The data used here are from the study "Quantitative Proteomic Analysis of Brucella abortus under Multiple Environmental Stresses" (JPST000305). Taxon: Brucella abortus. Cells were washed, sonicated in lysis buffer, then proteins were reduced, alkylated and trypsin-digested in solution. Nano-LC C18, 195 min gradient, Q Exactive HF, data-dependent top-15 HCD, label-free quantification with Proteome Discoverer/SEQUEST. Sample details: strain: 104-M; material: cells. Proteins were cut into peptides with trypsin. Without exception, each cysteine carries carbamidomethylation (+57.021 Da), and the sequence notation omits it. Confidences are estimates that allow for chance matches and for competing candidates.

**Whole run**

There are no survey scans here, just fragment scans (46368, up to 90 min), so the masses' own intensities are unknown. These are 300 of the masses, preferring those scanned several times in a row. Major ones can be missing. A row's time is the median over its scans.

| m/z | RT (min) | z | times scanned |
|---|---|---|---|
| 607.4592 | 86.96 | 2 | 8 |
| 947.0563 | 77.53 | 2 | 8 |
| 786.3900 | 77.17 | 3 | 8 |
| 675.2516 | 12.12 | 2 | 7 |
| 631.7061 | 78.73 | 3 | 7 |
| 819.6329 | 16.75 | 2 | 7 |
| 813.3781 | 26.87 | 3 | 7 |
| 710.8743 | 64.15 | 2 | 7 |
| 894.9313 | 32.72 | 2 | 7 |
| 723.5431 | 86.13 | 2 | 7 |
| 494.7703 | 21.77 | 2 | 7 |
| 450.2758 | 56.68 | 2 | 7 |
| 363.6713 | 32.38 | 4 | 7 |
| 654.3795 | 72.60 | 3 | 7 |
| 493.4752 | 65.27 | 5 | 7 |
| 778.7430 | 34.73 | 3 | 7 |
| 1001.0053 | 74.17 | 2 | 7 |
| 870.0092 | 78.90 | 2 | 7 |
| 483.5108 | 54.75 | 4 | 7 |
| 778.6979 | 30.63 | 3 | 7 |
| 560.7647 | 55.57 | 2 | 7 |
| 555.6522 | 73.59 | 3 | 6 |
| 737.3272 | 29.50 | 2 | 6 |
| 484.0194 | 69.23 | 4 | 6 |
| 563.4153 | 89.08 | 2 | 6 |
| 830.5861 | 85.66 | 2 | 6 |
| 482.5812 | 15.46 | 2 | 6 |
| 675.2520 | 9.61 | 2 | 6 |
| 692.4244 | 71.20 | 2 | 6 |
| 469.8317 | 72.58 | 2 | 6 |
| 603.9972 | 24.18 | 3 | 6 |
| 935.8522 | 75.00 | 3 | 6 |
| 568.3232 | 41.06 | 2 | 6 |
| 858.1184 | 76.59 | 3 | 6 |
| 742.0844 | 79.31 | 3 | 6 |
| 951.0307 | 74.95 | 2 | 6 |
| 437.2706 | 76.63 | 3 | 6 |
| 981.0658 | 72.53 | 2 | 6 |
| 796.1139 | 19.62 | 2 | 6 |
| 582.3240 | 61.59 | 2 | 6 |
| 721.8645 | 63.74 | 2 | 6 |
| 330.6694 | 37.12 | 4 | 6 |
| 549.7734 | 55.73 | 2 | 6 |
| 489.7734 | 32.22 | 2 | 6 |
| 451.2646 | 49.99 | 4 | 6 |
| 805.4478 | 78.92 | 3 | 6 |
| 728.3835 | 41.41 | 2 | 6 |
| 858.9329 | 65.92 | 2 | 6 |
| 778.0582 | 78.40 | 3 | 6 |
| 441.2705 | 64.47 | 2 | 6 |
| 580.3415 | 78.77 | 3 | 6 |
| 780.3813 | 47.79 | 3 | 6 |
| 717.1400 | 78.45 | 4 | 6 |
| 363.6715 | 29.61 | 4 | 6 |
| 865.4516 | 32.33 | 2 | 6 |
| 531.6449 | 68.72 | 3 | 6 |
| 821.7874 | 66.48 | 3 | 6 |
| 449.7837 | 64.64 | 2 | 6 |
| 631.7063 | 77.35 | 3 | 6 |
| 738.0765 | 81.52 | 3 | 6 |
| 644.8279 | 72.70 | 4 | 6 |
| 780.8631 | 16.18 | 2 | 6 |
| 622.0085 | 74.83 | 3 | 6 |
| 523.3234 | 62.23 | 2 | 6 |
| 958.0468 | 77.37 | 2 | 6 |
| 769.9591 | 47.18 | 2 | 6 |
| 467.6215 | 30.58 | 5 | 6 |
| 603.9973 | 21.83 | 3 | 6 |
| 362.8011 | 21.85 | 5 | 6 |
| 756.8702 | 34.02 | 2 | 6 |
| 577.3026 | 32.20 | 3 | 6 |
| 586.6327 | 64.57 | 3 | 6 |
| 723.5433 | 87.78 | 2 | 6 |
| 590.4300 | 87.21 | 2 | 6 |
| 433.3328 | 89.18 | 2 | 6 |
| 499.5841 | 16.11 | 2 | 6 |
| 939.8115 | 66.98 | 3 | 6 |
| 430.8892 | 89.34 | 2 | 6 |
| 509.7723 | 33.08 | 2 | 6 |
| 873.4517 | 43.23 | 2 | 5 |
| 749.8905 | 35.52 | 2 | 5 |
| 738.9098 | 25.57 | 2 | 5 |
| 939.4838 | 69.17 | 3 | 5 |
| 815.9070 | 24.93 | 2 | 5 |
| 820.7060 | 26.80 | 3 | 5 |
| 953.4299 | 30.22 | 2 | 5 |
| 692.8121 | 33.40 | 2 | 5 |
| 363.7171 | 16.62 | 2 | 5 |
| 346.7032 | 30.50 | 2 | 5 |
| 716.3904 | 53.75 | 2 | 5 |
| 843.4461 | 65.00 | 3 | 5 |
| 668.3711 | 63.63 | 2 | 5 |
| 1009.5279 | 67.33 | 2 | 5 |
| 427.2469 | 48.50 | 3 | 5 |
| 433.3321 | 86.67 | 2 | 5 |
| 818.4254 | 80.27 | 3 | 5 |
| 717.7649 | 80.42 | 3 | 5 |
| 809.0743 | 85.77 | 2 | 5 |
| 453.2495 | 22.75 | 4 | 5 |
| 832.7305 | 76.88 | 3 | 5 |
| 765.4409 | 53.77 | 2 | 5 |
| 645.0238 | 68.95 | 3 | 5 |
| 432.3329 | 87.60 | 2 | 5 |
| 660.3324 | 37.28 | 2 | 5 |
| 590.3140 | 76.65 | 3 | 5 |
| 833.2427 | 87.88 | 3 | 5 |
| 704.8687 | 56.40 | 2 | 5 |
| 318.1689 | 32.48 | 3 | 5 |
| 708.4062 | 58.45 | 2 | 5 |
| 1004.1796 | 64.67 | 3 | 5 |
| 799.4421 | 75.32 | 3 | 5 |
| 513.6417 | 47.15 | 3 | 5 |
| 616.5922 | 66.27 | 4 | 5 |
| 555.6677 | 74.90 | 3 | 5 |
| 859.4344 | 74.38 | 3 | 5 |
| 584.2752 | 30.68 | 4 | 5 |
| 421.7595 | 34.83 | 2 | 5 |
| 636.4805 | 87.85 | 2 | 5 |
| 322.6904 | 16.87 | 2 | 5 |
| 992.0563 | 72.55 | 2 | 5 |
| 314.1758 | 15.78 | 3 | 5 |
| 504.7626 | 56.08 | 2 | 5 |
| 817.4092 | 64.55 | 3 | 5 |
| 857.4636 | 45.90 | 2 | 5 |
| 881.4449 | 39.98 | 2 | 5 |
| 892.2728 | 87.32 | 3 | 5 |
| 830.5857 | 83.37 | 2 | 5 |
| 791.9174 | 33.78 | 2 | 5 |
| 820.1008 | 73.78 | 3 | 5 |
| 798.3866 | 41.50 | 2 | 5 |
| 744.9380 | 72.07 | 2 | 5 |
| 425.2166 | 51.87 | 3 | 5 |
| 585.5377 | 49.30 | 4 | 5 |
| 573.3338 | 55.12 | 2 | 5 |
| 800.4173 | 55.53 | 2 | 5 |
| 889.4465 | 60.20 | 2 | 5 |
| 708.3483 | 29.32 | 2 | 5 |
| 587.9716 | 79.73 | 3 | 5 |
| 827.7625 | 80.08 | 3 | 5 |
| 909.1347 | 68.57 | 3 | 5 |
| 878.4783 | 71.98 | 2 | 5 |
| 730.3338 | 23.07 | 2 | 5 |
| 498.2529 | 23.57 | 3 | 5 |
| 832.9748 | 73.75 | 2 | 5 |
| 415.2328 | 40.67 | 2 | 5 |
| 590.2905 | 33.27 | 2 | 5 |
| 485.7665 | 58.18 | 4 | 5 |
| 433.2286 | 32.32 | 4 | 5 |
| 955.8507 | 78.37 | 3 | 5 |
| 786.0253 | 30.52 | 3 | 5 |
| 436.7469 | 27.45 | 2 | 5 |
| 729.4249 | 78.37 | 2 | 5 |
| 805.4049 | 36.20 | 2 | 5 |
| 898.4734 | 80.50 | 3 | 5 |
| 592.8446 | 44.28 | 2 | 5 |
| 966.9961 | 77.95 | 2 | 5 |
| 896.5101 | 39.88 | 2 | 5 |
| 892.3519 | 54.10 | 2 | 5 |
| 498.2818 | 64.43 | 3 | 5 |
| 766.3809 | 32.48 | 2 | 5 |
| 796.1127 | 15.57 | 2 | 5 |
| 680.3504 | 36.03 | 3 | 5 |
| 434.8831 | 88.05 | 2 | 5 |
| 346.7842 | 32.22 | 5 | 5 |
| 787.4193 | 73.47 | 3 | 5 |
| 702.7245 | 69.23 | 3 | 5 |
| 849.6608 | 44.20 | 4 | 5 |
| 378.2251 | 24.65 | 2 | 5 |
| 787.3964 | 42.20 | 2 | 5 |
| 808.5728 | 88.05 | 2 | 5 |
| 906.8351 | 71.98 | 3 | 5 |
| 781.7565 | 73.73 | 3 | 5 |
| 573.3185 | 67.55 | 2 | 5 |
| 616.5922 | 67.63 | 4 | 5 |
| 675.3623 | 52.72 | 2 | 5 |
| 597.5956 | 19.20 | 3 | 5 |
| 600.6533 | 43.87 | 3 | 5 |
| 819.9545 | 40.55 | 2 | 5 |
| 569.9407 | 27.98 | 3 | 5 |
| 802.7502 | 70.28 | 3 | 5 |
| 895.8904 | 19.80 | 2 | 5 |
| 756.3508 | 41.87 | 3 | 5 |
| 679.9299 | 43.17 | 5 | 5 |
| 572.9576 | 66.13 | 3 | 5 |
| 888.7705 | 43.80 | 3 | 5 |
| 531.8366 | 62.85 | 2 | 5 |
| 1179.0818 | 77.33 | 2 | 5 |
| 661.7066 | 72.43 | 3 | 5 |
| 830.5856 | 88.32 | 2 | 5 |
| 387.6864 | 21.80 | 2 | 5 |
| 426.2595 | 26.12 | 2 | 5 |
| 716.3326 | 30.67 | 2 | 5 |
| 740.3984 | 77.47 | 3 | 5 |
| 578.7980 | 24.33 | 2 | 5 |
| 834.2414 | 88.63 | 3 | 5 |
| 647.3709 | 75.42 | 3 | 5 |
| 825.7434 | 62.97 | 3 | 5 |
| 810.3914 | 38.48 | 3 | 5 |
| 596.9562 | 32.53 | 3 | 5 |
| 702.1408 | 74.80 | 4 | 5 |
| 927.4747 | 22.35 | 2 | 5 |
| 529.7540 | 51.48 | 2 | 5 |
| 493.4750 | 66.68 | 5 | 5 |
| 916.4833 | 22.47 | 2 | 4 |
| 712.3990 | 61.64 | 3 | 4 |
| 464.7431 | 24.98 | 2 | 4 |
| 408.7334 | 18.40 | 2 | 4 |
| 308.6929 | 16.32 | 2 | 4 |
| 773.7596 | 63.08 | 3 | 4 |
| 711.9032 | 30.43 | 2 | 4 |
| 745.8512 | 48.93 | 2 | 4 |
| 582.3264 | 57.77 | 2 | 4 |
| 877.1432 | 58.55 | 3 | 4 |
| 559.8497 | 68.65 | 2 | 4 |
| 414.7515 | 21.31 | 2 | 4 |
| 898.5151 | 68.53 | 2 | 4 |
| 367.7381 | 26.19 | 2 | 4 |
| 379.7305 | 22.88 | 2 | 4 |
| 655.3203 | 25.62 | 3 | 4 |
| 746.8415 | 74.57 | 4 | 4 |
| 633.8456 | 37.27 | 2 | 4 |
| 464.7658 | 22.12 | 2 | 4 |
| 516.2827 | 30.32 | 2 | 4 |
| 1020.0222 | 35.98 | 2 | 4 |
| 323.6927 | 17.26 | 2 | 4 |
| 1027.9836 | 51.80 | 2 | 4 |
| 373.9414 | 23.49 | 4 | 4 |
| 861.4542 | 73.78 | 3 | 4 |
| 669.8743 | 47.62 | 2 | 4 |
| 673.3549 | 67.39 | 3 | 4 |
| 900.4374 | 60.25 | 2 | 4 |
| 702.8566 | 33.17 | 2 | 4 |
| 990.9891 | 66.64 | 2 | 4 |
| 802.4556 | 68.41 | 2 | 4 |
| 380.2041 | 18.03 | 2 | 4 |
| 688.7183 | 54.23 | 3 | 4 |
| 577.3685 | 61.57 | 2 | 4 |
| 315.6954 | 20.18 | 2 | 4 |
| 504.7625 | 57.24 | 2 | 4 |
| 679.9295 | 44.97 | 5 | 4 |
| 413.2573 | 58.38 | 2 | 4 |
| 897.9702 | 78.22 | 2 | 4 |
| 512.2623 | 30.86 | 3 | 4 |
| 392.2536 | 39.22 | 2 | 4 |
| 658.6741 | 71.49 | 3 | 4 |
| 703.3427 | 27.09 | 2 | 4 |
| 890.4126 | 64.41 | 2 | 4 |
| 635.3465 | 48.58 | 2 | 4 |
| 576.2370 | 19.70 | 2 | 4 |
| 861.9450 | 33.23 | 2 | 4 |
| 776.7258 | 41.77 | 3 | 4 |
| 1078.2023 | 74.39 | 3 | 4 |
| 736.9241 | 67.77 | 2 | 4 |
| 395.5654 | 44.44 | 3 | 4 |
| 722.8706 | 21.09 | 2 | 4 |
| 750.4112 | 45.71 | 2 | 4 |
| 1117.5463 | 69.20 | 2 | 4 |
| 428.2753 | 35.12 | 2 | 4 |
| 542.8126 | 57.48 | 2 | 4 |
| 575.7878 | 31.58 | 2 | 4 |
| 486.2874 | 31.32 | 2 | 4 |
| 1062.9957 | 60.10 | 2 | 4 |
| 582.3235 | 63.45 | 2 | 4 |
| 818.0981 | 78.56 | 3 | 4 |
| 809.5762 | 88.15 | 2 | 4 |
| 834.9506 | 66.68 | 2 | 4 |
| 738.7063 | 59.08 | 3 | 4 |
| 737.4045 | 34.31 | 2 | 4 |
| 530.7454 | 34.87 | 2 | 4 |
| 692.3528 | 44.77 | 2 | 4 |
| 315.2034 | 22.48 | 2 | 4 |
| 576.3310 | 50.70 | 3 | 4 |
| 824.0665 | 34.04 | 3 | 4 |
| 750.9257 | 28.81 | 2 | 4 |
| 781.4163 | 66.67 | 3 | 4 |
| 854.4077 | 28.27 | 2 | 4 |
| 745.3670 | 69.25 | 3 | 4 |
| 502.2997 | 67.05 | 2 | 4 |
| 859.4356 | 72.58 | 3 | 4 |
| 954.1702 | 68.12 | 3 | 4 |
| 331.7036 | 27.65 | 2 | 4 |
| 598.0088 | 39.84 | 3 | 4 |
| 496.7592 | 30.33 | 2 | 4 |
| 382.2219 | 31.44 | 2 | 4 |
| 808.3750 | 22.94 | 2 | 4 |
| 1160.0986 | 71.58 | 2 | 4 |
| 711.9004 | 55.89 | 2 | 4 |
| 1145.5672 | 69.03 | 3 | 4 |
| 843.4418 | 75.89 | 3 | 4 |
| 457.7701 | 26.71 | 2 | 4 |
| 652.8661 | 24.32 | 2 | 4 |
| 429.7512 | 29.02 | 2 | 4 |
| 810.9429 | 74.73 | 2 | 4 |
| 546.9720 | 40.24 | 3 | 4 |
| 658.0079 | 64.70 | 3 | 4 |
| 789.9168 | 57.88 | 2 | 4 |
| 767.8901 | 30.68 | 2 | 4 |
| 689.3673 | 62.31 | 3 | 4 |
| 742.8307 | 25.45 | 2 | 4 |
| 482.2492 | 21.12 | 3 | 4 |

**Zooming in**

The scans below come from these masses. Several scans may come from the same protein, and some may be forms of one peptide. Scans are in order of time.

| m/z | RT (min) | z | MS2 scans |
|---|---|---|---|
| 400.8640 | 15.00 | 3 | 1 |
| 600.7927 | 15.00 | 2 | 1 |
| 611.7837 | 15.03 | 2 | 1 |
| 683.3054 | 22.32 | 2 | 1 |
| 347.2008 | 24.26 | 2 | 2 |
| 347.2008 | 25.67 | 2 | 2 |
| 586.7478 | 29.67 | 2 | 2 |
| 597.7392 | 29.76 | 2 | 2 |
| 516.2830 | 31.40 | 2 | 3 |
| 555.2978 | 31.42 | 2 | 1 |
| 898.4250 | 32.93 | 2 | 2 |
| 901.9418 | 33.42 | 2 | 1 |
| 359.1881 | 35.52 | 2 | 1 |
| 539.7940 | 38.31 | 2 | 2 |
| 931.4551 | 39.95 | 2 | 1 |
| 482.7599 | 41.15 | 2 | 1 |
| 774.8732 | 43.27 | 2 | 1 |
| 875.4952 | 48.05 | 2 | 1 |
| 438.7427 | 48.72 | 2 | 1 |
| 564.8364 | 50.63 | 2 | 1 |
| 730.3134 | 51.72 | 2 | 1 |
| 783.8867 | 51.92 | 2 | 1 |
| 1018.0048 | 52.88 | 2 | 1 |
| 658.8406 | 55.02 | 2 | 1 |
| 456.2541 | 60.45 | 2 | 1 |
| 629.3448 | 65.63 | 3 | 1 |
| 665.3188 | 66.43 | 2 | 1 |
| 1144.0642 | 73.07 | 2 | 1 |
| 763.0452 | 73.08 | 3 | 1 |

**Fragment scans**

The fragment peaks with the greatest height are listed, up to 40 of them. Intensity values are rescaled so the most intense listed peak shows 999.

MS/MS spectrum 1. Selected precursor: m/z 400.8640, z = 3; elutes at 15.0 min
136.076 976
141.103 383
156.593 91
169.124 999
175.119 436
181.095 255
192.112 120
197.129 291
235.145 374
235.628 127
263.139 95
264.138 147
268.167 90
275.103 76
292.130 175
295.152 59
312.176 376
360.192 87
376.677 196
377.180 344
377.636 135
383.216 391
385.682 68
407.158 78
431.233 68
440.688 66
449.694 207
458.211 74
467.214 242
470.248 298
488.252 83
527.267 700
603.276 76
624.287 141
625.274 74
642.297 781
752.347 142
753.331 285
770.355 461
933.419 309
What each peak is: 175.119 y1 +R, 312.176 y2 +H, 156.593 y2^2, 383.216 y3 +A, 192.112 y3^2, 470.248 y4 +S, 235.628 y4^2, 527.267 y5 +G, 264.138 y5^2, 642.297 y6 +D, 770.355 y7 +Q, 385.682 y7^2, 933.419 y8 +Y, 467.214 y8^2, 268.167 b3 +APV, 431.233 b4 +Y, 295.152 y2-NH3, 624.287 y6-H2O, 625.274 y6-NH3, 752.347 y7-H2O, 753.331 y7-NH3, 376.677 y7-H2O^2, 458.211 y8-H2O^2, 141.103 a2, 197.129 int PV, 235.145 int VY-CO, 263.139 int VY, 292.130 int YQ, 360.192 int PVY, 407.158 int YQD, 488.252 int PVYQ, 603.276 int PVYQD, 136.076 imm Y
Best match: APVYQDGSAHR
Certainty: 0.99
From: Uncharacterized protein (BruAb1_0415, Q57EX2)

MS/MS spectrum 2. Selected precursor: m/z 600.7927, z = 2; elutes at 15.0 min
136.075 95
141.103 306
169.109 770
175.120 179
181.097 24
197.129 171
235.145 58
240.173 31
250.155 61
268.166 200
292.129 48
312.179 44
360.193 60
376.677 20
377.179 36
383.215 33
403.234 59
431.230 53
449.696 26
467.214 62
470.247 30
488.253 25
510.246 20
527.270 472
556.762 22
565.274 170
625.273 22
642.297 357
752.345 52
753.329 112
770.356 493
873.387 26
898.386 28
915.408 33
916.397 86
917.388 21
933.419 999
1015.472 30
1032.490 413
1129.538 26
The same neutral mass as scan 1, at another charge and at about the same time. Shared peaks include that scan's y2, y3, y4, y5, y6, y7, y8 and y8^2.
What each peak is: 175.120 y1 +R, 312.179 y2 +H, 383.215 y3 +A, 470.247 y4 +S, 527.270 y5 +G, 642.297 y6 +D, 770.356 y7 +Q, 933.419 y8 +Y, 467.214 y8^2, 1032.490 y9 +V, 1129.538 y10 +P, 565.274 y10^2, 268.166 b3 +APV, 431.230 b4 +Y, 510.246 y5-NH3, 625.273 y6-NH3, 752.345 y7-H2O, 753.329 y7-NH3, 376.677 y7-H2O^2, 915.408 y8-H2O, 916.397 y8-NH3, 556.762 y10-NH3^2, 250.155 b3-H2O, 141.103 a2, 240.173 a3, 403.234 a4, 197.129 int PV, 292.129 int YQ, 360.193 int PVY, 488.253 int PVYQ, 136.075 imm Y
Best match: APVYQDGSAHR
Certainty: 0.99
From: Uncharacterized protein (BruAb1_0415, Q57EX2)

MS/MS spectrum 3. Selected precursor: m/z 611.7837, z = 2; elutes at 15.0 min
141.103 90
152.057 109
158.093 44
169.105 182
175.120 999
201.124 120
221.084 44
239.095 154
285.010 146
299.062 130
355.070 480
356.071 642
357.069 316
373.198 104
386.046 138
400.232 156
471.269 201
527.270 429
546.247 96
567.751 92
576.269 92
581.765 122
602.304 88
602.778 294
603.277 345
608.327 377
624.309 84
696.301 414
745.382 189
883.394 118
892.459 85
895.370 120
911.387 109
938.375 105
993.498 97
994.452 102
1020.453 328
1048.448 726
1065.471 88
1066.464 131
What each peak is: -
Best match: unknown

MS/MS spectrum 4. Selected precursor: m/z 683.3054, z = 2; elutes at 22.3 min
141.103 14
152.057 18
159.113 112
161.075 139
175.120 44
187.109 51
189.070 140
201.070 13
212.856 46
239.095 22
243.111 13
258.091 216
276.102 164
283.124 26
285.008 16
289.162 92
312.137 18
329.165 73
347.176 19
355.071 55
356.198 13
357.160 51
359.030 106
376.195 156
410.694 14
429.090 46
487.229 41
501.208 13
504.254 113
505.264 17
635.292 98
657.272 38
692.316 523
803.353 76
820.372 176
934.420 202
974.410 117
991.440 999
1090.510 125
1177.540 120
What each peak is: 175.120 y1 +R, 289.162 y3 +GG, 376.195 y4 +S, 504.254 y5 +Q, 635.292 y6 +M, 692.316 y7 +G, 820.372 y8 +Q, 410.694 y8^2, 934.420 y9 +N, 991.440 y10 +G, 1090.510 y11 +V, 1177.540 y12 +S, 189.070 b2 +GM, 276.102 b3 +S, 487.229 y5-NH3, 803.353 y8-NH3, 974.410 y10-NH3, 258.091 b3-H2O, 357.160 b4-H2O, 657.272 b7-NH3, 161.075 a2, 159.113 int SV-CO, 187.109 int SV, 243.111 int NQ
Best match: GMSVGNQGMQSGGR
Certainty: 0.99
From: TonB system transport protein, ExbD/TolR family (BruAb1_1684, Q57BI1)

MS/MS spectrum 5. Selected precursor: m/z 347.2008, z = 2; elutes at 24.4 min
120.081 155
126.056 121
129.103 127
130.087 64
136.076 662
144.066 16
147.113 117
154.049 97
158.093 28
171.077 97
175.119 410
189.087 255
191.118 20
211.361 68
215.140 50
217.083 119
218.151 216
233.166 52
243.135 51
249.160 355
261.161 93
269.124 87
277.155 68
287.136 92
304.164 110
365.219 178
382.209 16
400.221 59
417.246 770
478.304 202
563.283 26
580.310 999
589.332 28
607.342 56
What each peak is: 147.113 y1 +K, 580.310 y6, 400.221 b5, 129.103 y1-H2O, 130.087 y1-NH3, 277.155 y2-NH3, 563.283 y6-NH3, 382.209 b5-H2O, 287.136 int SAAG, 120.081 imm F
Best match: ISAAGFK
Certainty: 0.85
From: TonB system transport protein, ExbD/TolR family (BruAb1_1684, Q57BI1)

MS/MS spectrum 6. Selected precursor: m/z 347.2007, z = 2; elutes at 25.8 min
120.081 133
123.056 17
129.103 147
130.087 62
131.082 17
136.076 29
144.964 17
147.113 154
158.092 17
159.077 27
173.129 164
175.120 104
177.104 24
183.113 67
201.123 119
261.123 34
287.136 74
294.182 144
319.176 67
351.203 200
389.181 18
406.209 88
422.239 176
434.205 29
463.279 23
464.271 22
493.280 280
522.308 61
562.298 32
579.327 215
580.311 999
What each peak is: 147.113 y1 +K, 294.182 y2 +F, 351.203 y3 +G, 422.239 y4 +A, 493.280 y5 +A, 580.311 y6 +S, 201.123 b2 +IS, 129.103 y1-H2O, 130.087 y1-NH3, 562.298 y6-H2O, 183.113 b2-H2O, 173.129 a2, 131.082 int SA-CO, 159.077 int SA, 287.136 int SAAG, 120.081 imm F
Best match: ISAAGFK
Certainty: 0.99
From: TonB system transport protein, ExbD/TolR family (BruAb1_1684, Q57BI1)

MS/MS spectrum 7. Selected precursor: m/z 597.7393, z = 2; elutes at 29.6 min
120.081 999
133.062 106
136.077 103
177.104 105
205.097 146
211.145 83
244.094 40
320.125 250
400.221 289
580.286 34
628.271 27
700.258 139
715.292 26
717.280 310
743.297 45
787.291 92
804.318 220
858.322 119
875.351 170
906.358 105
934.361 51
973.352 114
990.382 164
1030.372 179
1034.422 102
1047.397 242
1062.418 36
What each peak is: -
Best match: unknown

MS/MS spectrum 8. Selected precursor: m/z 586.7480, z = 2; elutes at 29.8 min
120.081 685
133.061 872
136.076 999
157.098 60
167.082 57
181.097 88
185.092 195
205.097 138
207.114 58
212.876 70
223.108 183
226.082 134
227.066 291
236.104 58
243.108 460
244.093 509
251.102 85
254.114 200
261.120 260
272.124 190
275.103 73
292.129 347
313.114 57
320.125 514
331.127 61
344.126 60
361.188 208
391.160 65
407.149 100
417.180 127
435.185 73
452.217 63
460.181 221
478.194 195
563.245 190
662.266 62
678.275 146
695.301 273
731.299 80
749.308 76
What each peak is: 133.061 y1 +N, 261.120 y2 +Q, 695.301 y6, 205.097 b2 +FG, 320.125 b3 +D, 391.160 b4 +A, 478.194 b5 +S, 749.308 b8 +PSS, 243.108 y2-H2O, 244.093 y2-NH3, 407.149 y3-NH3, 678.275 y6-NH3, 460.181 b5-H2O, 731.299 b8-H2O, 292.129 a3, 157.098 int SP-CO, 167.082 int SP-H2O, 185.092 int SP, 223.108 int SY-CO, 251.102 int SY, 254.114 int SPS-H2O, 272.124 int SPS, 331.127 int GDAS, 435.185 int PSSY, 563.245 int PSSYQ, 120.081 imm F, 136.076 imm Y
Best match: FGDASPSSYQN
Certainty: 0.99
From: Uncharacterized protein (BruAb1_0415, Q57EX2)

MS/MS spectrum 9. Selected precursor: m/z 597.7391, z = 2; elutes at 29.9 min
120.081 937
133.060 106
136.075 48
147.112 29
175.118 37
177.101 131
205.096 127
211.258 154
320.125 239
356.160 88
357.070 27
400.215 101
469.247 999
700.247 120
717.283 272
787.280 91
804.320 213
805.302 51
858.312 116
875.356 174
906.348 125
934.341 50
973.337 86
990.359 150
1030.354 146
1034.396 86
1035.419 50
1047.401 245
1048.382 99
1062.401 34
What each peak is: -
Best match: unknown

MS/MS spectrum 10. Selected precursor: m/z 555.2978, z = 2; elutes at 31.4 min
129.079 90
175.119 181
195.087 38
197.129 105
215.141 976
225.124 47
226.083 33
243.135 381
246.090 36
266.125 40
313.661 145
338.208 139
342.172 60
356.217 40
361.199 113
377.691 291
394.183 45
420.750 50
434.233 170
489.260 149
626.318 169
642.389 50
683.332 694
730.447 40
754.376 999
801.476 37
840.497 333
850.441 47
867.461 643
What each peak is: 175.119 y1 +R, 361.199 y2 +W, 489.260 y3 +Q, 626.318 y4 +H, 313.661 y4^2, 342.172 y5^2 +G, 754.376 y6 +A, 377.691 y6^2, 867.461 y7 +I, 434.233 y7^2, 243.135 b2 +EI, 356.217 b3 +I, 850.441 y7-NH3, 225.124 b2-H2O, 338.208 b3-H2O, 215.141 a2, 195.087 int GH, 266.125 int HQ, 394.183 int AGHQ
Best match: EIIAGHQWR
Certainty: 0.99
From: NnrS family protein (BruAb2_0897, Q577A0)

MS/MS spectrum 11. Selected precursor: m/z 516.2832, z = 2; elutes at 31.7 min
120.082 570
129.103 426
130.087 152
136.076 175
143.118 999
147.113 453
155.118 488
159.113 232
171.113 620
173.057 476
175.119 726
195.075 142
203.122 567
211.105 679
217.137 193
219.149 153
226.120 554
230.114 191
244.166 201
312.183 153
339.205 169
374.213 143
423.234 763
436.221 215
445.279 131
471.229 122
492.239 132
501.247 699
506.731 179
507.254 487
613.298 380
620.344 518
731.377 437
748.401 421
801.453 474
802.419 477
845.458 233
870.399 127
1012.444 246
What each peak is: 147.113 y1 +K, 436.221 y4 +SAM, 507.254 y5 +A, 620.344 y6 +I, 748.401 y7 +Q, 845.458 y8 +P, 423.234 y8^2, 129.103 y1-H2O, 130.087 y1-NH3, 731.377 y7-NH3, 159.113 a2, 230.114 int ASA, 339.205 int PQI
Best match: VSPQIASAMK
Certainty: 0.98
From: DNA polymerase III subunit alpha (dnaE-2, Q57DS8)

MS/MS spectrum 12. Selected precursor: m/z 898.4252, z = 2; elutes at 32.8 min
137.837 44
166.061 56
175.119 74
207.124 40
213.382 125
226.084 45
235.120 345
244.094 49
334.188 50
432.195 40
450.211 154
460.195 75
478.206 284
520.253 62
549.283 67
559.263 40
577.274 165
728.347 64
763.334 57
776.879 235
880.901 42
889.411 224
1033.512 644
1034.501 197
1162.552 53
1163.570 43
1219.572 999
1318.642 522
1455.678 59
What each peak is: 175.119 y1 +R, 1033.512 y9, 1162.552 y10 +E, 1219.572 y11 +G, 1318.642 y12 +V, 728.347 y13^2 +H, 776.879 y14^2 +P, 244.094 b2 +EN, 478.206 b4 +PH, 577.274 b5 +V, 763.334 b7 +GE, 226.084 b2-H2O, 460.195 b4-H2O, 559.263 b5-H2O, 450.211 a4, 549.283 a5, 889.411 precursor-H2O^2, 207.124 int PH-CO, 235.120 int PH, 334.188 int PHV, 520.253 int PHVGE
Best match: ENPHVGEPANLYANDR
Certainty: 0.90
From: Uncharacterized protein (BruAb1_0415, Q57EX2)

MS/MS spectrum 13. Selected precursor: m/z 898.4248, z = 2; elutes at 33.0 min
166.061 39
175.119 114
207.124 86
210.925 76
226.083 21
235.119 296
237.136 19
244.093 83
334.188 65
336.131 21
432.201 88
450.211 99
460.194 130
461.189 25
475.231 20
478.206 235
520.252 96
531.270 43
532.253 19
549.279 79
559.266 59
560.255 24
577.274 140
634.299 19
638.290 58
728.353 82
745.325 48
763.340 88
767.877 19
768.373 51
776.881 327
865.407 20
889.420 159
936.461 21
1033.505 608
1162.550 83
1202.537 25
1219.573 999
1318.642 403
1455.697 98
Same precursor as scan 12 and at about the same time. Shared peaks include scan 12's b7, y1, y9, y10, y11, y12, y13^2 and y14^2.
What each peak is: 175.119 y1 +R, 475.231 y4 +AND, 638.290 y5 +Y, 936.461 y8 +ANL, 1033.505 y9 +P, 1162.550 y10 +E, 1219.573 y11 +G, 1318.642 y12 +V, 1455.697 y13 +H, 728.353 y13^2, 776.881 y14^2 +P, 244.093 b2 +EN, 478.206 b4 +PH, 577.274 b5 +V, 634.299 b6 +G, 763.340 b7 +E, 1202.537 y11-NH3, 767.877 y14-H2O^2, 768.373 y14-NH3^2, 226.083 b2-H2O, 460.194 b4-H2O, 559.266 b5-H2O, 745.325 b7-H2O, 450.211 a4, 549.279 a5, 889.420 precursor-H2O^2, 207.124 int PH-CO, 235.119 int PH, 237.136 int HV, 334.188 int PHV, 520.252 int PHVGE
Best match: ENPHVGEPANLYANDR
Certainty: 0.99
From: Uncharacterized protein (BruAb1_0415, Q57EX2)

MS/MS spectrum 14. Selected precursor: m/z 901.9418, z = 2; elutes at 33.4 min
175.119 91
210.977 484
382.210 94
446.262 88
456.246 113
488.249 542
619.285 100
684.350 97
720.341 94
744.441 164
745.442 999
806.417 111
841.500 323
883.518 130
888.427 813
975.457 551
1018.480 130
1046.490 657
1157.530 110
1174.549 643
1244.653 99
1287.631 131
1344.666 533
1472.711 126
What each peak is: 175.119 y1 +R, 488.249 y4 +PSE, 619.285 y5 +M, 720.341 y6 +T, 888.427 y8 +PA, 975.457 y9 +S, 1046.490 y10 +A, 1174.549 y11 +Q, 1287.631 y12 +L, 1344.666 y13 +G, 1472.711 y14 +Q, 1157.530 y11-NH3
Best match: TTQQGLQASPATMPSER
Certainty: 0.99
From: NnrS family protein (BruAb2_0897, Q577A0)

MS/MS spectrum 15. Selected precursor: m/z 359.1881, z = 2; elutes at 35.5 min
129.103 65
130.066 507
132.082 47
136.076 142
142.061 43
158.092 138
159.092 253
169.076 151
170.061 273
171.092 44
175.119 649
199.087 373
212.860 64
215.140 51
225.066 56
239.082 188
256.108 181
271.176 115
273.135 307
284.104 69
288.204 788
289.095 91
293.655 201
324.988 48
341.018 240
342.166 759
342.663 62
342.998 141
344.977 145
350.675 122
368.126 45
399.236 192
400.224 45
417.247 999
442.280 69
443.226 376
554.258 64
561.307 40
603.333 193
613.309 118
What each peak is: -
Best match: no confident match

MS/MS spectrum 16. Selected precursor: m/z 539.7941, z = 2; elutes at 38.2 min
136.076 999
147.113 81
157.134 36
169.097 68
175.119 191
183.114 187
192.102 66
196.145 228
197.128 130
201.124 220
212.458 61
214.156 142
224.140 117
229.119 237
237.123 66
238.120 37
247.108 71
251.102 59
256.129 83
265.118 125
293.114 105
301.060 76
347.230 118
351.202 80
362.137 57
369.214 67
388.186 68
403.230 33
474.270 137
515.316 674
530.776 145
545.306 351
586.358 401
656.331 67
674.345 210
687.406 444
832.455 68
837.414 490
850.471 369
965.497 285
What each peak is: 147.113 y1 +K, 347.230 y3 +SI, 515.316 y5 +PA, 586.358 y6 +A, 687.406 y7 +T, 850.471 y8 +Y, 965.497 y9 +D, 229.119 b2 +LD, 832.455 y8-H2O, 201.124 a2, 169.097 int AP, 237.123 int YT-CO, 238.120 int PAS-H2O, 247.108 int YT-H2O, 256.129 int PAS, 265.118 int YT, 369.214 int PASI, 136.076 imm Y
Best match: LDYTAPASIK
Certainty: 0.99
From: Uncharacterized protein (BruAb1_0415, Q57EX2)
Likely interfering peptide: QLYEAALDR, 2+, precursor 539.78. Ions: 175.119 y1, 403.230 y3, 474.270 y4, 545.306 y5, 674.345 y6, 837.414 y7

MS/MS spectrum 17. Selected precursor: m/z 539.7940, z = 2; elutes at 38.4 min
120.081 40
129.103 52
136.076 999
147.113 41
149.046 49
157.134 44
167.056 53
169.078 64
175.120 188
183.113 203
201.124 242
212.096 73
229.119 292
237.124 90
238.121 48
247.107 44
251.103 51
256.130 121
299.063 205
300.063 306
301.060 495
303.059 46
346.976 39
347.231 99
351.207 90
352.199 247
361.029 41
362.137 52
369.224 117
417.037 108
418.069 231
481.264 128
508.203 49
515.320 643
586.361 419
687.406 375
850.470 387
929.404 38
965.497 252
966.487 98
Same precursor as scan 16 and at about the same time. The peaks in common include scan 16's b2, y1, y3, y5, y6, y7, y8 and y9.
What each peak is: 147.113 y1 +K, 347.231 y3 +SI, 515.320 y5 +PA, 586.361 y6 +A, 687.406 y7 +T, 850.470 y8 +Y, 965.497 y9 +D, 229.119 b2 +LD, 129.103 y1-H2O, 201.124 a2, 238.121 int PAS-H2O, 256.130 int PAS, 136.076 imm Y
Best match: LDYTAPASIK
Certainty: 0.99
From: Uncharacterized protein (BruAb1_0415, Q57EX2)

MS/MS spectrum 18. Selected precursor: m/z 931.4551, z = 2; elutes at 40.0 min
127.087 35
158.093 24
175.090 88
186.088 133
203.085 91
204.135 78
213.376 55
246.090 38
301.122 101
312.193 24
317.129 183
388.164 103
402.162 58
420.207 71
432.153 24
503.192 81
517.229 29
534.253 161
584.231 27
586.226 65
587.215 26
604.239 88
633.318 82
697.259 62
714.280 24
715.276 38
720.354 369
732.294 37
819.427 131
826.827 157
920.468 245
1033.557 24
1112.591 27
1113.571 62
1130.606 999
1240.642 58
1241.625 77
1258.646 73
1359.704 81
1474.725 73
What each peak is: 204.135 y2 +GK, 420.207 y4 +SE, 534.253 y5 +N, 633.318 y6 +V, 720.354 y7 +S, 819.427 y8 +V, 920.468 y9 +T, 1033.557 y10 +I, 1130.606 y11 +P, 1258.646 y12 +Q, 1359.704 y13 +T, 1474.725 y14 +D, 203.085 b2 +AM, 317.129 b3 +N, 388.164 b4 +A, 503.192 b5 +D, 604.239 b6 +T, 732.294 b7 +Q, 517.229 y5-NH3, 1112.591 y11-H2O, 1113.571 y11-NH3, 1240.642 y12-H2O, 1241.625 y12-NH3, 586.226 b6-H2O, 587.215 b6-NH3, 714.280 b7-H2O, 715.276 b7-NH3, 175.090 a2, 158.093 int NA-CO, 186.088 int NA, 246.090 int MN, 312.193 int PIT, 402.162 int NADT, 432.153 int MNAD
Best match: AMNADTQPITVSVNSEGK
Certainty: 0.99
From: TonB system transport protein, ExbD/TolR family (BruAb1_1684, Q57BI1)

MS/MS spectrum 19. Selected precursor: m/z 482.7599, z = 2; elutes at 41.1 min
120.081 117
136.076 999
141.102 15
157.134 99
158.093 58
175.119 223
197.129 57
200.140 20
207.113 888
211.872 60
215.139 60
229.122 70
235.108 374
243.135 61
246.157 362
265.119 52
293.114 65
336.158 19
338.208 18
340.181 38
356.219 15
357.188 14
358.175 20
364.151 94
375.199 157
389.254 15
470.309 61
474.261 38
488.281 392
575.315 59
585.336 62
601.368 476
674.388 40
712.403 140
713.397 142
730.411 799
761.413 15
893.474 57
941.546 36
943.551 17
What each peak is: 175.119 y1 +R, 246.157 y2 +A, 375.199 y3 +E, 488.281 y4 +L, 601.368 y5 +I, 730.411 y6 +E, 893.474 y7 +Y, 235.108 b2 +AY, 364.151 b3 +E, 158.093 y1-NH3, 357.188 y3-H2O, 358.175 y3-NH3, 712.403 y6-H2O, 207.113 a2, 336.158 a3, 215.139 int EI-CO, 243.135 int EI, 265.119 int YE-CO, 293.114 int YE, 338.208 int EIL-H2O, 356.219 int EIL, 136.076 imm Y
Best match: AYEILEAR
Certainty: 0.99
From: Ribosome maturation factor RimM (rimM, Q57AY3)

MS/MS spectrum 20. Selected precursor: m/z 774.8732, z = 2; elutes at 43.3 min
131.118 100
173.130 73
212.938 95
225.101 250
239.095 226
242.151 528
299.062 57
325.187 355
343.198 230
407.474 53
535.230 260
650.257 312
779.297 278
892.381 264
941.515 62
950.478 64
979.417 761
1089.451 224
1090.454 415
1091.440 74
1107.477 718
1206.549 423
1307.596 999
What each peak is: 535.230 y4, 650.257 y5 +D, 779.297 y6 +E, 892.381 y7 +L, 979.417 y8 +S, 1107.477 y9 +Q, 1206.549 y10 +V, 1307.596 y11 +T, 242.151 b2 +IQ, 343.198 b3 +T, 1090.454 y9-NH3, 325.187 b3-H2O
Best match: IQTVQSLEDEACR
Certainty: 0.99
From: DNA polymerase III subunit alpha (dnaE-2, Q57DS8)

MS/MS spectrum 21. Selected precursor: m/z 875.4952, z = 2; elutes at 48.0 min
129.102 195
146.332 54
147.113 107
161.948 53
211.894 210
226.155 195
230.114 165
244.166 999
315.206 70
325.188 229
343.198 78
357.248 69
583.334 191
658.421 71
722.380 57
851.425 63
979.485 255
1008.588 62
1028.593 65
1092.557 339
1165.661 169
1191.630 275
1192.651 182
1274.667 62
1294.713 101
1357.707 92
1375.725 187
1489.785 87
What each peak is: -
Best match: unidentified

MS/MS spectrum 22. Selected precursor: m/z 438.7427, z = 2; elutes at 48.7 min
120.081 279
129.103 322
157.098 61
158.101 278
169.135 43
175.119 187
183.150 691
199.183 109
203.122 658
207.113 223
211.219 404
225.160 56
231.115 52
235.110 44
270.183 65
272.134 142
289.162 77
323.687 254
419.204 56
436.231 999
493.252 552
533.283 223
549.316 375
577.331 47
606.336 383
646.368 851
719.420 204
What each peak is: 175.119 y1 +R, 289.162 y2 +N, 436.231 y3 +F, 533.283 y4 +P, 272.134 y2-NH3, 419.204 y3-NH3, 120.081 imm F
Best match: FPVPFNR
Certainty: 0.75
From: NnrS family protein (BruAb2_0897, Q577A0), if the peptide is right
Likely interfering peptide: GVLLGFNR, 2+, precursor 438.26. Ions: 157.098 b2, 270.183 b3, 493.252 y4, 606.336 y5, 719.420 y6

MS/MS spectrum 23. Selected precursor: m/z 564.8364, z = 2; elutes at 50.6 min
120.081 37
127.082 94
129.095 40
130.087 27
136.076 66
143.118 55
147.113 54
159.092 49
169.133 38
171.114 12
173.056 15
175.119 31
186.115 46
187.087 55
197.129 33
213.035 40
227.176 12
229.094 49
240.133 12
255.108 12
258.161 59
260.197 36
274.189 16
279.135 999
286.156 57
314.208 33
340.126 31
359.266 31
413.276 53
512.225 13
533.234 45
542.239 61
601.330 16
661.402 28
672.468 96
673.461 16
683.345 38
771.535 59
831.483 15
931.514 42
What each peak is: 147.113 y1 +K, 260.197 y2 +I, 359.266 y3 +V, 672.468 y6 +SLI, 771.535 y7 +V, 173.056 b2 +GD, 130.087 y1-NH3, 340.126 b4-H2O
Best match: GDGQVSLIVIK
Certainty: 0.90
From: DNA polymerase III subunit alpha (dnaE-2, Q57DS8)

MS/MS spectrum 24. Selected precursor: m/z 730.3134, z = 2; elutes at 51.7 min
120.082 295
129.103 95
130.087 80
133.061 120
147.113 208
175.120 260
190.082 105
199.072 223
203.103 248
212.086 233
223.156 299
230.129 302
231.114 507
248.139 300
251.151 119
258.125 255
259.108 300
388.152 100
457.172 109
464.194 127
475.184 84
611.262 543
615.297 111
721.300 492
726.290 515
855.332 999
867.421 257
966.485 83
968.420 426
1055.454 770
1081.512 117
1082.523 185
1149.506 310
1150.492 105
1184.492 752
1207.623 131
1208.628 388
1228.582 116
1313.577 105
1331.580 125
What each peak is: 175.120 y1 +R, 464.194 y3 +CE, 611.262 y4 +F, 726.290 y5 +D, 855.332 y6 +E, 968.420 y7 +L, 1055.454 y8 +S, 1184.492 y9 +E, 1331.580 y10 +F, 258.125 b2-H2O, 259.108 b2-NH3, 388.152 b3-NH3, 475.184 b4-NH3, 248.139 a2, 721.300 precursor-H2O^2, 120.082 imm F
Best match: QFESLEDFCER
Certainty: 0.99
From: DNA polymerase III subunit alpha (dnaE-2, Q57DS8)

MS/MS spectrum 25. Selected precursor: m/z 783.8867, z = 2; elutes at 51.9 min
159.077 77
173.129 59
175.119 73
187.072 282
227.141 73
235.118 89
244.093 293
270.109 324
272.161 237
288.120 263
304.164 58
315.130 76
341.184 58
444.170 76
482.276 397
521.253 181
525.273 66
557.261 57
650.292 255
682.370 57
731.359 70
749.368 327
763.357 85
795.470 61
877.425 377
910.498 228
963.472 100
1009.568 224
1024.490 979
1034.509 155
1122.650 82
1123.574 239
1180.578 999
What each peak is: 175.119 y1 +R, 521.253 y5, 650.292 y6 +E, 749.368 y7 +V, 877.425 y8 +Q, 1024.490 y9 +F, 1123.574 y10 +V, 1180.578 y11 +G, 187.072 b2 +GE, 288.120 b3 +T, 731.359 y7-H2O, 270.109 b3-H2O, 525.273 b6-H2O, 159.077 a2
Best match: GETVGVFQVESAGMR
Certainty: 0.99
From: DNA polymerase III subunit alpha (dnaE-2, Q57DS8)
Likely interfering peptide: DAGAEIVDISLPHTK, 2+, precursor 783.41. Ions: 244.093 b3, 315.130 b4, 482.276 y4, 557.261 b6, 795.470 y7, 910.498 y8, 1009.568 y9, 1122.650 y10

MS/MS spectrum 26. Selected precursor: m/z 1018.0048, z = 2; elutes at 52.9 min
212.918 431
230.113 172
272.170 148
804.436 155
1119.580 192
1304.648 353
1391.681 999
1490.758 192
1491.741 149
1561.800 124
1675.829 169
What each peak is: 272.170 y2 +PR, 804.436 y8, 1119.580 y11 +SDI, 1304.648 y13 +GQ, 1391.681 y14 +S, 1490.758 y15 +V, 1561.800 y16 +A, 1675.829 y17 +N, 230.113 b2 +TQ
Best match: TQENAVSGQSDIFGLSGAPR selected as M+1
Certainty: 0.90
From: DNA polymerase III subunit alpha (dnaE-2, Q57DS8)

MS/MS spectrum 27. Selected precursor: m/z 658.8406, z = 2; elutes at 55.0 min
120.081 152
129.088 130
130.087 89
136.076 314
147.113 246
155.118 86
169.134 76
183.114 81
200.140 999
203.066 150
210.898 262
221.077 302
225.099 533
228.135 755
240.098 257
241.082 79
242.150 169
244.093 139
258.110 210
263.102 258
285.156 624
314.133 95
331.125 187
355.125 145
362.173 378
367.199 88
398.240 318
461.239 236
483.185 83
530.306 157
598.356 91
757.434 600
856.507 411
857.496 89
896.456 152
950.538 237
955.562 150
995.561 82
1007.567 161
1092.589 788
What each peak is: 221.077 y2 +DS, 228.135 b2 +NI, 285.156 b3 +G, 398.240 b4 +L, 598.356 b6 +VT, 203.066 y2-H2O, 331.125 y3-H2O, 950.538 b9-H2O, 200.140 a2
Best match: NIGLVTLQEQDS
Certainty: 0.90
From: TonB system transport protein, ExbD/TolR family (BruAb1_1684, Q57BI1)
Likely interfering peptide: FDVVVVGAGGAGLR, 2+, precursor 658.87. Ions: 263.102 b2, 362.173 b3, 461.239 b4, 530.306 y6, 757.434 y9, 856.507 y10

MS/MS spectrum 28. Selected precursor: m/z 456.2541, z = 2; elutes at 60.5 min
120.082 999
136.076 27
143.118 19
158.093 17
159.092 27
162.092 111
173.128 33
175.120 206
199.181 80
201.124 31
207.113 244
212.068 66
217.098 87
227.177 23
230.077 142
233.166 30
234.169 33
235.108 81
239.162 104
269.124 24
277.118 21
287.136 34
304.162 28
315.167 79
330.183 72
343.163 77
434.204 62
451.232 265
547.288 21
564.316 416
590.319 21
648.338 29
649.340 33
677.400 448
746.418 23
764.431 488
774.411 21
What each peak is: 175.120 y1 +R, 304.162 y2 +E, 451.232 y3 +F, 564.316 y4 +L, 677.400 y5 +L, 764.431 y6 +S, 235.108 b2 +FS, 158.093 y1-NH3, 287.136 y2-NH3, 434.204 y3-NH3, 547.288 y4-NH3, 746.418 y6-H2O, 217.098 b2-H2O, 330.183 b3-H2O, 207.113 a2, 173.128 int SL-CO, 199.181 int LL-CO, 201.124 int SL, 227.177 int LL, 277.118 int FE, 120.082 imm F
Best match: FSLLFER
Certainty: 0.99
From: DNA polymerase III subunit alpha (dnaE-2, Q57DS8)

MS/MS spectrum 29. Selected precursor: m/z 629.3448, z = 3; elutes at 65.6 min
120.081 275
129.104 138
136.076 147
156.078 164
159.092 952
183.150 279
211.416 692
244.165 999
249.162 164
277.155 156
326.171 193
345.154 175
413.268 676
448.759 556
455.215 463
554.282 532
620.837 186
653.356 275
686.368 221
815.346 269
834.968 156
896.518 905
What each peak is: 244.165 y2 +PK, 686.368 y6, 896.518 y8 +PI, 448.759 y8^2, 277.155 b2 +IY, 129.104 y1-H2O, 249.162 a2, 326.171 int PID, 455.215 int PIDE, 554.282 int PIDEV, 136.076 imm Y
Best match: IYLQETEIPIDEVVPK
Certainty: 0.90
From: TonB system transport protein, ExbD/TolR family (BruAb1_1684, Q57BI1)

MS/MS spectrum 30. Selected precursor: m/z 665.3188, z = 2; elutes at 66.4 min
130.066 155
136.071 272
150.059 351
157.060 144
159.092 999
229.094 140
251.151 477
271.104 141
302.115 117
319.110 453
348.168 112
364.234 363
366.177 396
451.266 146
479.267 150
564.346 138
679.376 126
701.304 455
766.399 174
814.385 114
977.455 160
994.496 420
What each peak is: -
Best match: unidentified

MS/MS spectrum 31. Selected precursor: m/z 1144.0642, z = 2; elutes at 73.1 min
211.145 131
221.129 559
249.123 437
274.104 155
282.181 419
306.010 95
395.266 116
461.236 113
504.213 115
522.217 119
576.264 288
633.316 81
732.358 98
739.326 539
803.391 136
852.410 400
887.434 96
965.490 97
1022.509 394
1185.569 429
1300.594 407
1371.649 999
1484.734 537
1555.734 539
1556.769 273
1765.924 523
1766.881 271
What each peak is: 461.236 y4, 576.264 y5 +D, 739.326 y6 +Y, 852.410 y7 +L, 965.490 y8 +L, 1022.509 y9 +G, 1185.569 y10 +Y, 1300.594 y11 +D, 1371.649 y12 +A, 1484.734 y13 +I, 1555.734 y14 +A, 1765.924 y16 +PL, 249.123 b2 +TF, 522.217 b5 +TGD, 732.358 b7 +PL, 803.391 b8 +A, 504.213 b5-H2O, 221.129 a2, 211.145 int PL, 274.104 int TGD, 282.181 int PLA, 395.266 int PLAI
Best match: TFTGDPLAIADYGLLYDEQGK
Certainty: 0.99
From: Ribosome maturation factor RimM (rimM, Q57AY3)

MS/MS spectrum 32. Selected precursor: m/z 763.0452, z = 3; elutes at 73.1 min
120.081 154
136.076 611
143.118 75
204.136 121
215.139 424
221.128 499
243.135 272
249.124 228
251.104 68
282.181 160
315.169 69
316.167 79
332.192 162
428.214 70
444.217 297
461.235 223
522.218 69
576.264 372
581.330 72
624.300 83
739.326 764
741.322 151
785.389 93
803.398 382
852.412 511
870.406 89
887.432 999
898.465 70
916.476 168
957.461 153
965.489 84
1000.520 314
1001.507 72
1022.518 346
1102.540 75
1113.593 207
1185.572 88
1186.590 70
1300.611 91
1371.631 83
Same neutral mass as scan 31, in a different charge state and at about the same time. Shared peaks include that scan's y5, y6, y7, y8, y9, y10, y11 and y12.
What each peak is: 204.136 y2 +GK, 332.192 y3 +Q, 461.235 y4 +E, 576.264 y5 +D, 739.326 y6 +Y, 852.412 y7 +L, 965.489 y8 +L, 1022.518 y9 +G, 1185.572 y10 +Y, 1300.611 y11 +D, 1371.631 y12 +A, 249.124 b2 +TF, 522.218 b5 +TGD, 803.398 b8 +PLA, 916.476 b9 +I, 1102.540 b11 +AD, 315.169 y3-NH3, 444.217 y4-NH3, 785.389 b8-H2O, 898.465 b9-H2O, 221.128 a2, 282.181 int PLA, 581.330 int PLAIAD, 120.081 imm F, 136.076 imm Y
Best match: TFTGDPLAIADYGLLYDEQGK
Certainty: 0.99
From: Ribosome maturation factor RimM (rimM, Q57AY3)

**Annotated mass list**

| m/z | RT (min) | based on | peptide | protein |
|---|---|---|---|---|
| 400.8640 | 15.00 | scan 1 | APVYQDGSAHR | Uncharacterized protein (Q57EX2) |
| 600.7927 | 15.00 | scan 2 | APVYQDGSAHR | Uncharacterized protein (Q57EX2) |
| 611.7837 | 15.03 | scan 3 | unlabelled | - |
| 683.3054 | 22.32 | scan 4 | GMSVGNQGMQSGGR | TonB system transport protein, ExbD/TolR family (Q57BI1) |
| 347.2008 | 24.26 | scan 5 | ISAAGFK | TonB system transport protein, ExbD/TolR family (Q57BI1) |
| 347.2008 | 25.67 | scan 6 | ISAAGFK | TonB system transport protein, ExbD/TolR family (Q57BI1) |
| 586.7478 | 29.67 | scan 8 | FGDASPSSYQN | Uncharacterized protein (Q57EX2) |
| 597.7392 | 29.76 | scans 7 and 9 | unlabelled | - |
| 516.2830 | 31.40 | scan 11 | VSPQIASAMK | dnaE-2 |
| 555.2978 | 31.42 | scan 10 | EIIAGHQWR | NnrS family protein (Q577A0) |
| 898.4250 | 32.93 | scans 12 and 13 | ENPHVGEPANLYANDR | Uncharacterized protein (Q57EX2) |
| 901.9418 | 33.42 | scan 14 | TTQQGLQASPATMPSER | NnrS family protein (Q577A0) |
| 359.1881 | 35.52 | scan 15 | unlabelled | - |
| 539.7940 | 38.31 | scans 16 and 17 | LDYTAPASIK | Uncharacterized protein (Q57EX2) |
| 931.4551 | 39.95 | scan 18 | AMNADTQPITVSVNSEGK | TonB system transport protein, ExbD/TolR family (Q57BI1) |
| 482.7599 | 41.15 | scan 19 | AYEILEAR | rimM |
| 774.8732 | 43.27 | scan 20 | IQTVQSLEDEACR | dnaE-2 |
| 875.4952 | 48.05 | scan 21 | unlabelled | - |
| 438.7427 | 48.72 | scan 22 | FPVPFNR (uncertain) | NnrS family protein (Q577A0), if the peptide is right |
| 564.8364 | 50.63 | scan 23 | GDGQVSLIVIK | dnaE-2 |
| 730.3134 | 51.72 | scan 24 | QFESLEDFCER | dnaE-2 |
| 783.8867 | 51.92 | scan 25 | GETVGVFQVESAGMR | dnaE-2 |
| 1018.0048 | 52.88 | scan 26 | TQENAVSGQSDIFGLSGAPR selected as M+1 | dnaE-2 |
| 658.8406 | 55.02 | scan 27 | NIGLVTLQEQDS | TonB system transport protein, ExbD/TolR family (Q57BI1) |
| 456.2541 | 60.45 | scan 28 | FSLLFER | dnaE-2 |
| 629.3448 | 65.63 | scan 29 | IYLQETEIPIDEVVPK | TonB system transport protein, ExbD/TolR family (Q57BI1) |
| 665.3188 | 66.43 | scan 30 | unlabelled | - |
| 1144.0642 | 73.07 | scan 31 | TFTGDPLAIADYGLLYDEQGK | rimM |
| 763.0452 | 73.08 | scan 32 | TFTGDPLAIADYGLLYDEQGK | rimM |

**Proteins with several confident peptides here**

- Scans 1, 2, 8, 12, 13, 16 and 17: 4 peptides of Uncharacterized protein (BruAb1_0415, Q57EX2). These scans cover residues 37-52 and 60-91 of its 91 residues.
- Scans 4, 5, 6, 18, 27 and 29: 5 peptides of TonB system transport protein, ExbD/TolR family (BruAb1_1684, Q57BI1). These scans cover residues 2-15, 66-99 and 132-150 of its 150 residues.
- Scans 10 and 14: 2 peptides of NnrS family protein (BruAb2_0897, Q577A0). These scans cover residues 2-18 and 154-162 of its 413 residues. Scan 22 may belong here too.
- Scans 11, 20, 23, 24, 25, 26 and 28: 7 peptides of DNA polymerase III subunit alpha (dnaE-2, Q57DS8). These scans cover residues 410-416, 626-640, 872-882, 926-945, 1078-1090, 1116-1126 and 1143-1152 of its 1163 residues.
- Scans 19, 31 and 32: 2 peptides of Ribosome maturation factor RimM (rimM, Q57AY3). These scans cover residues 27-55 of its 189 residues.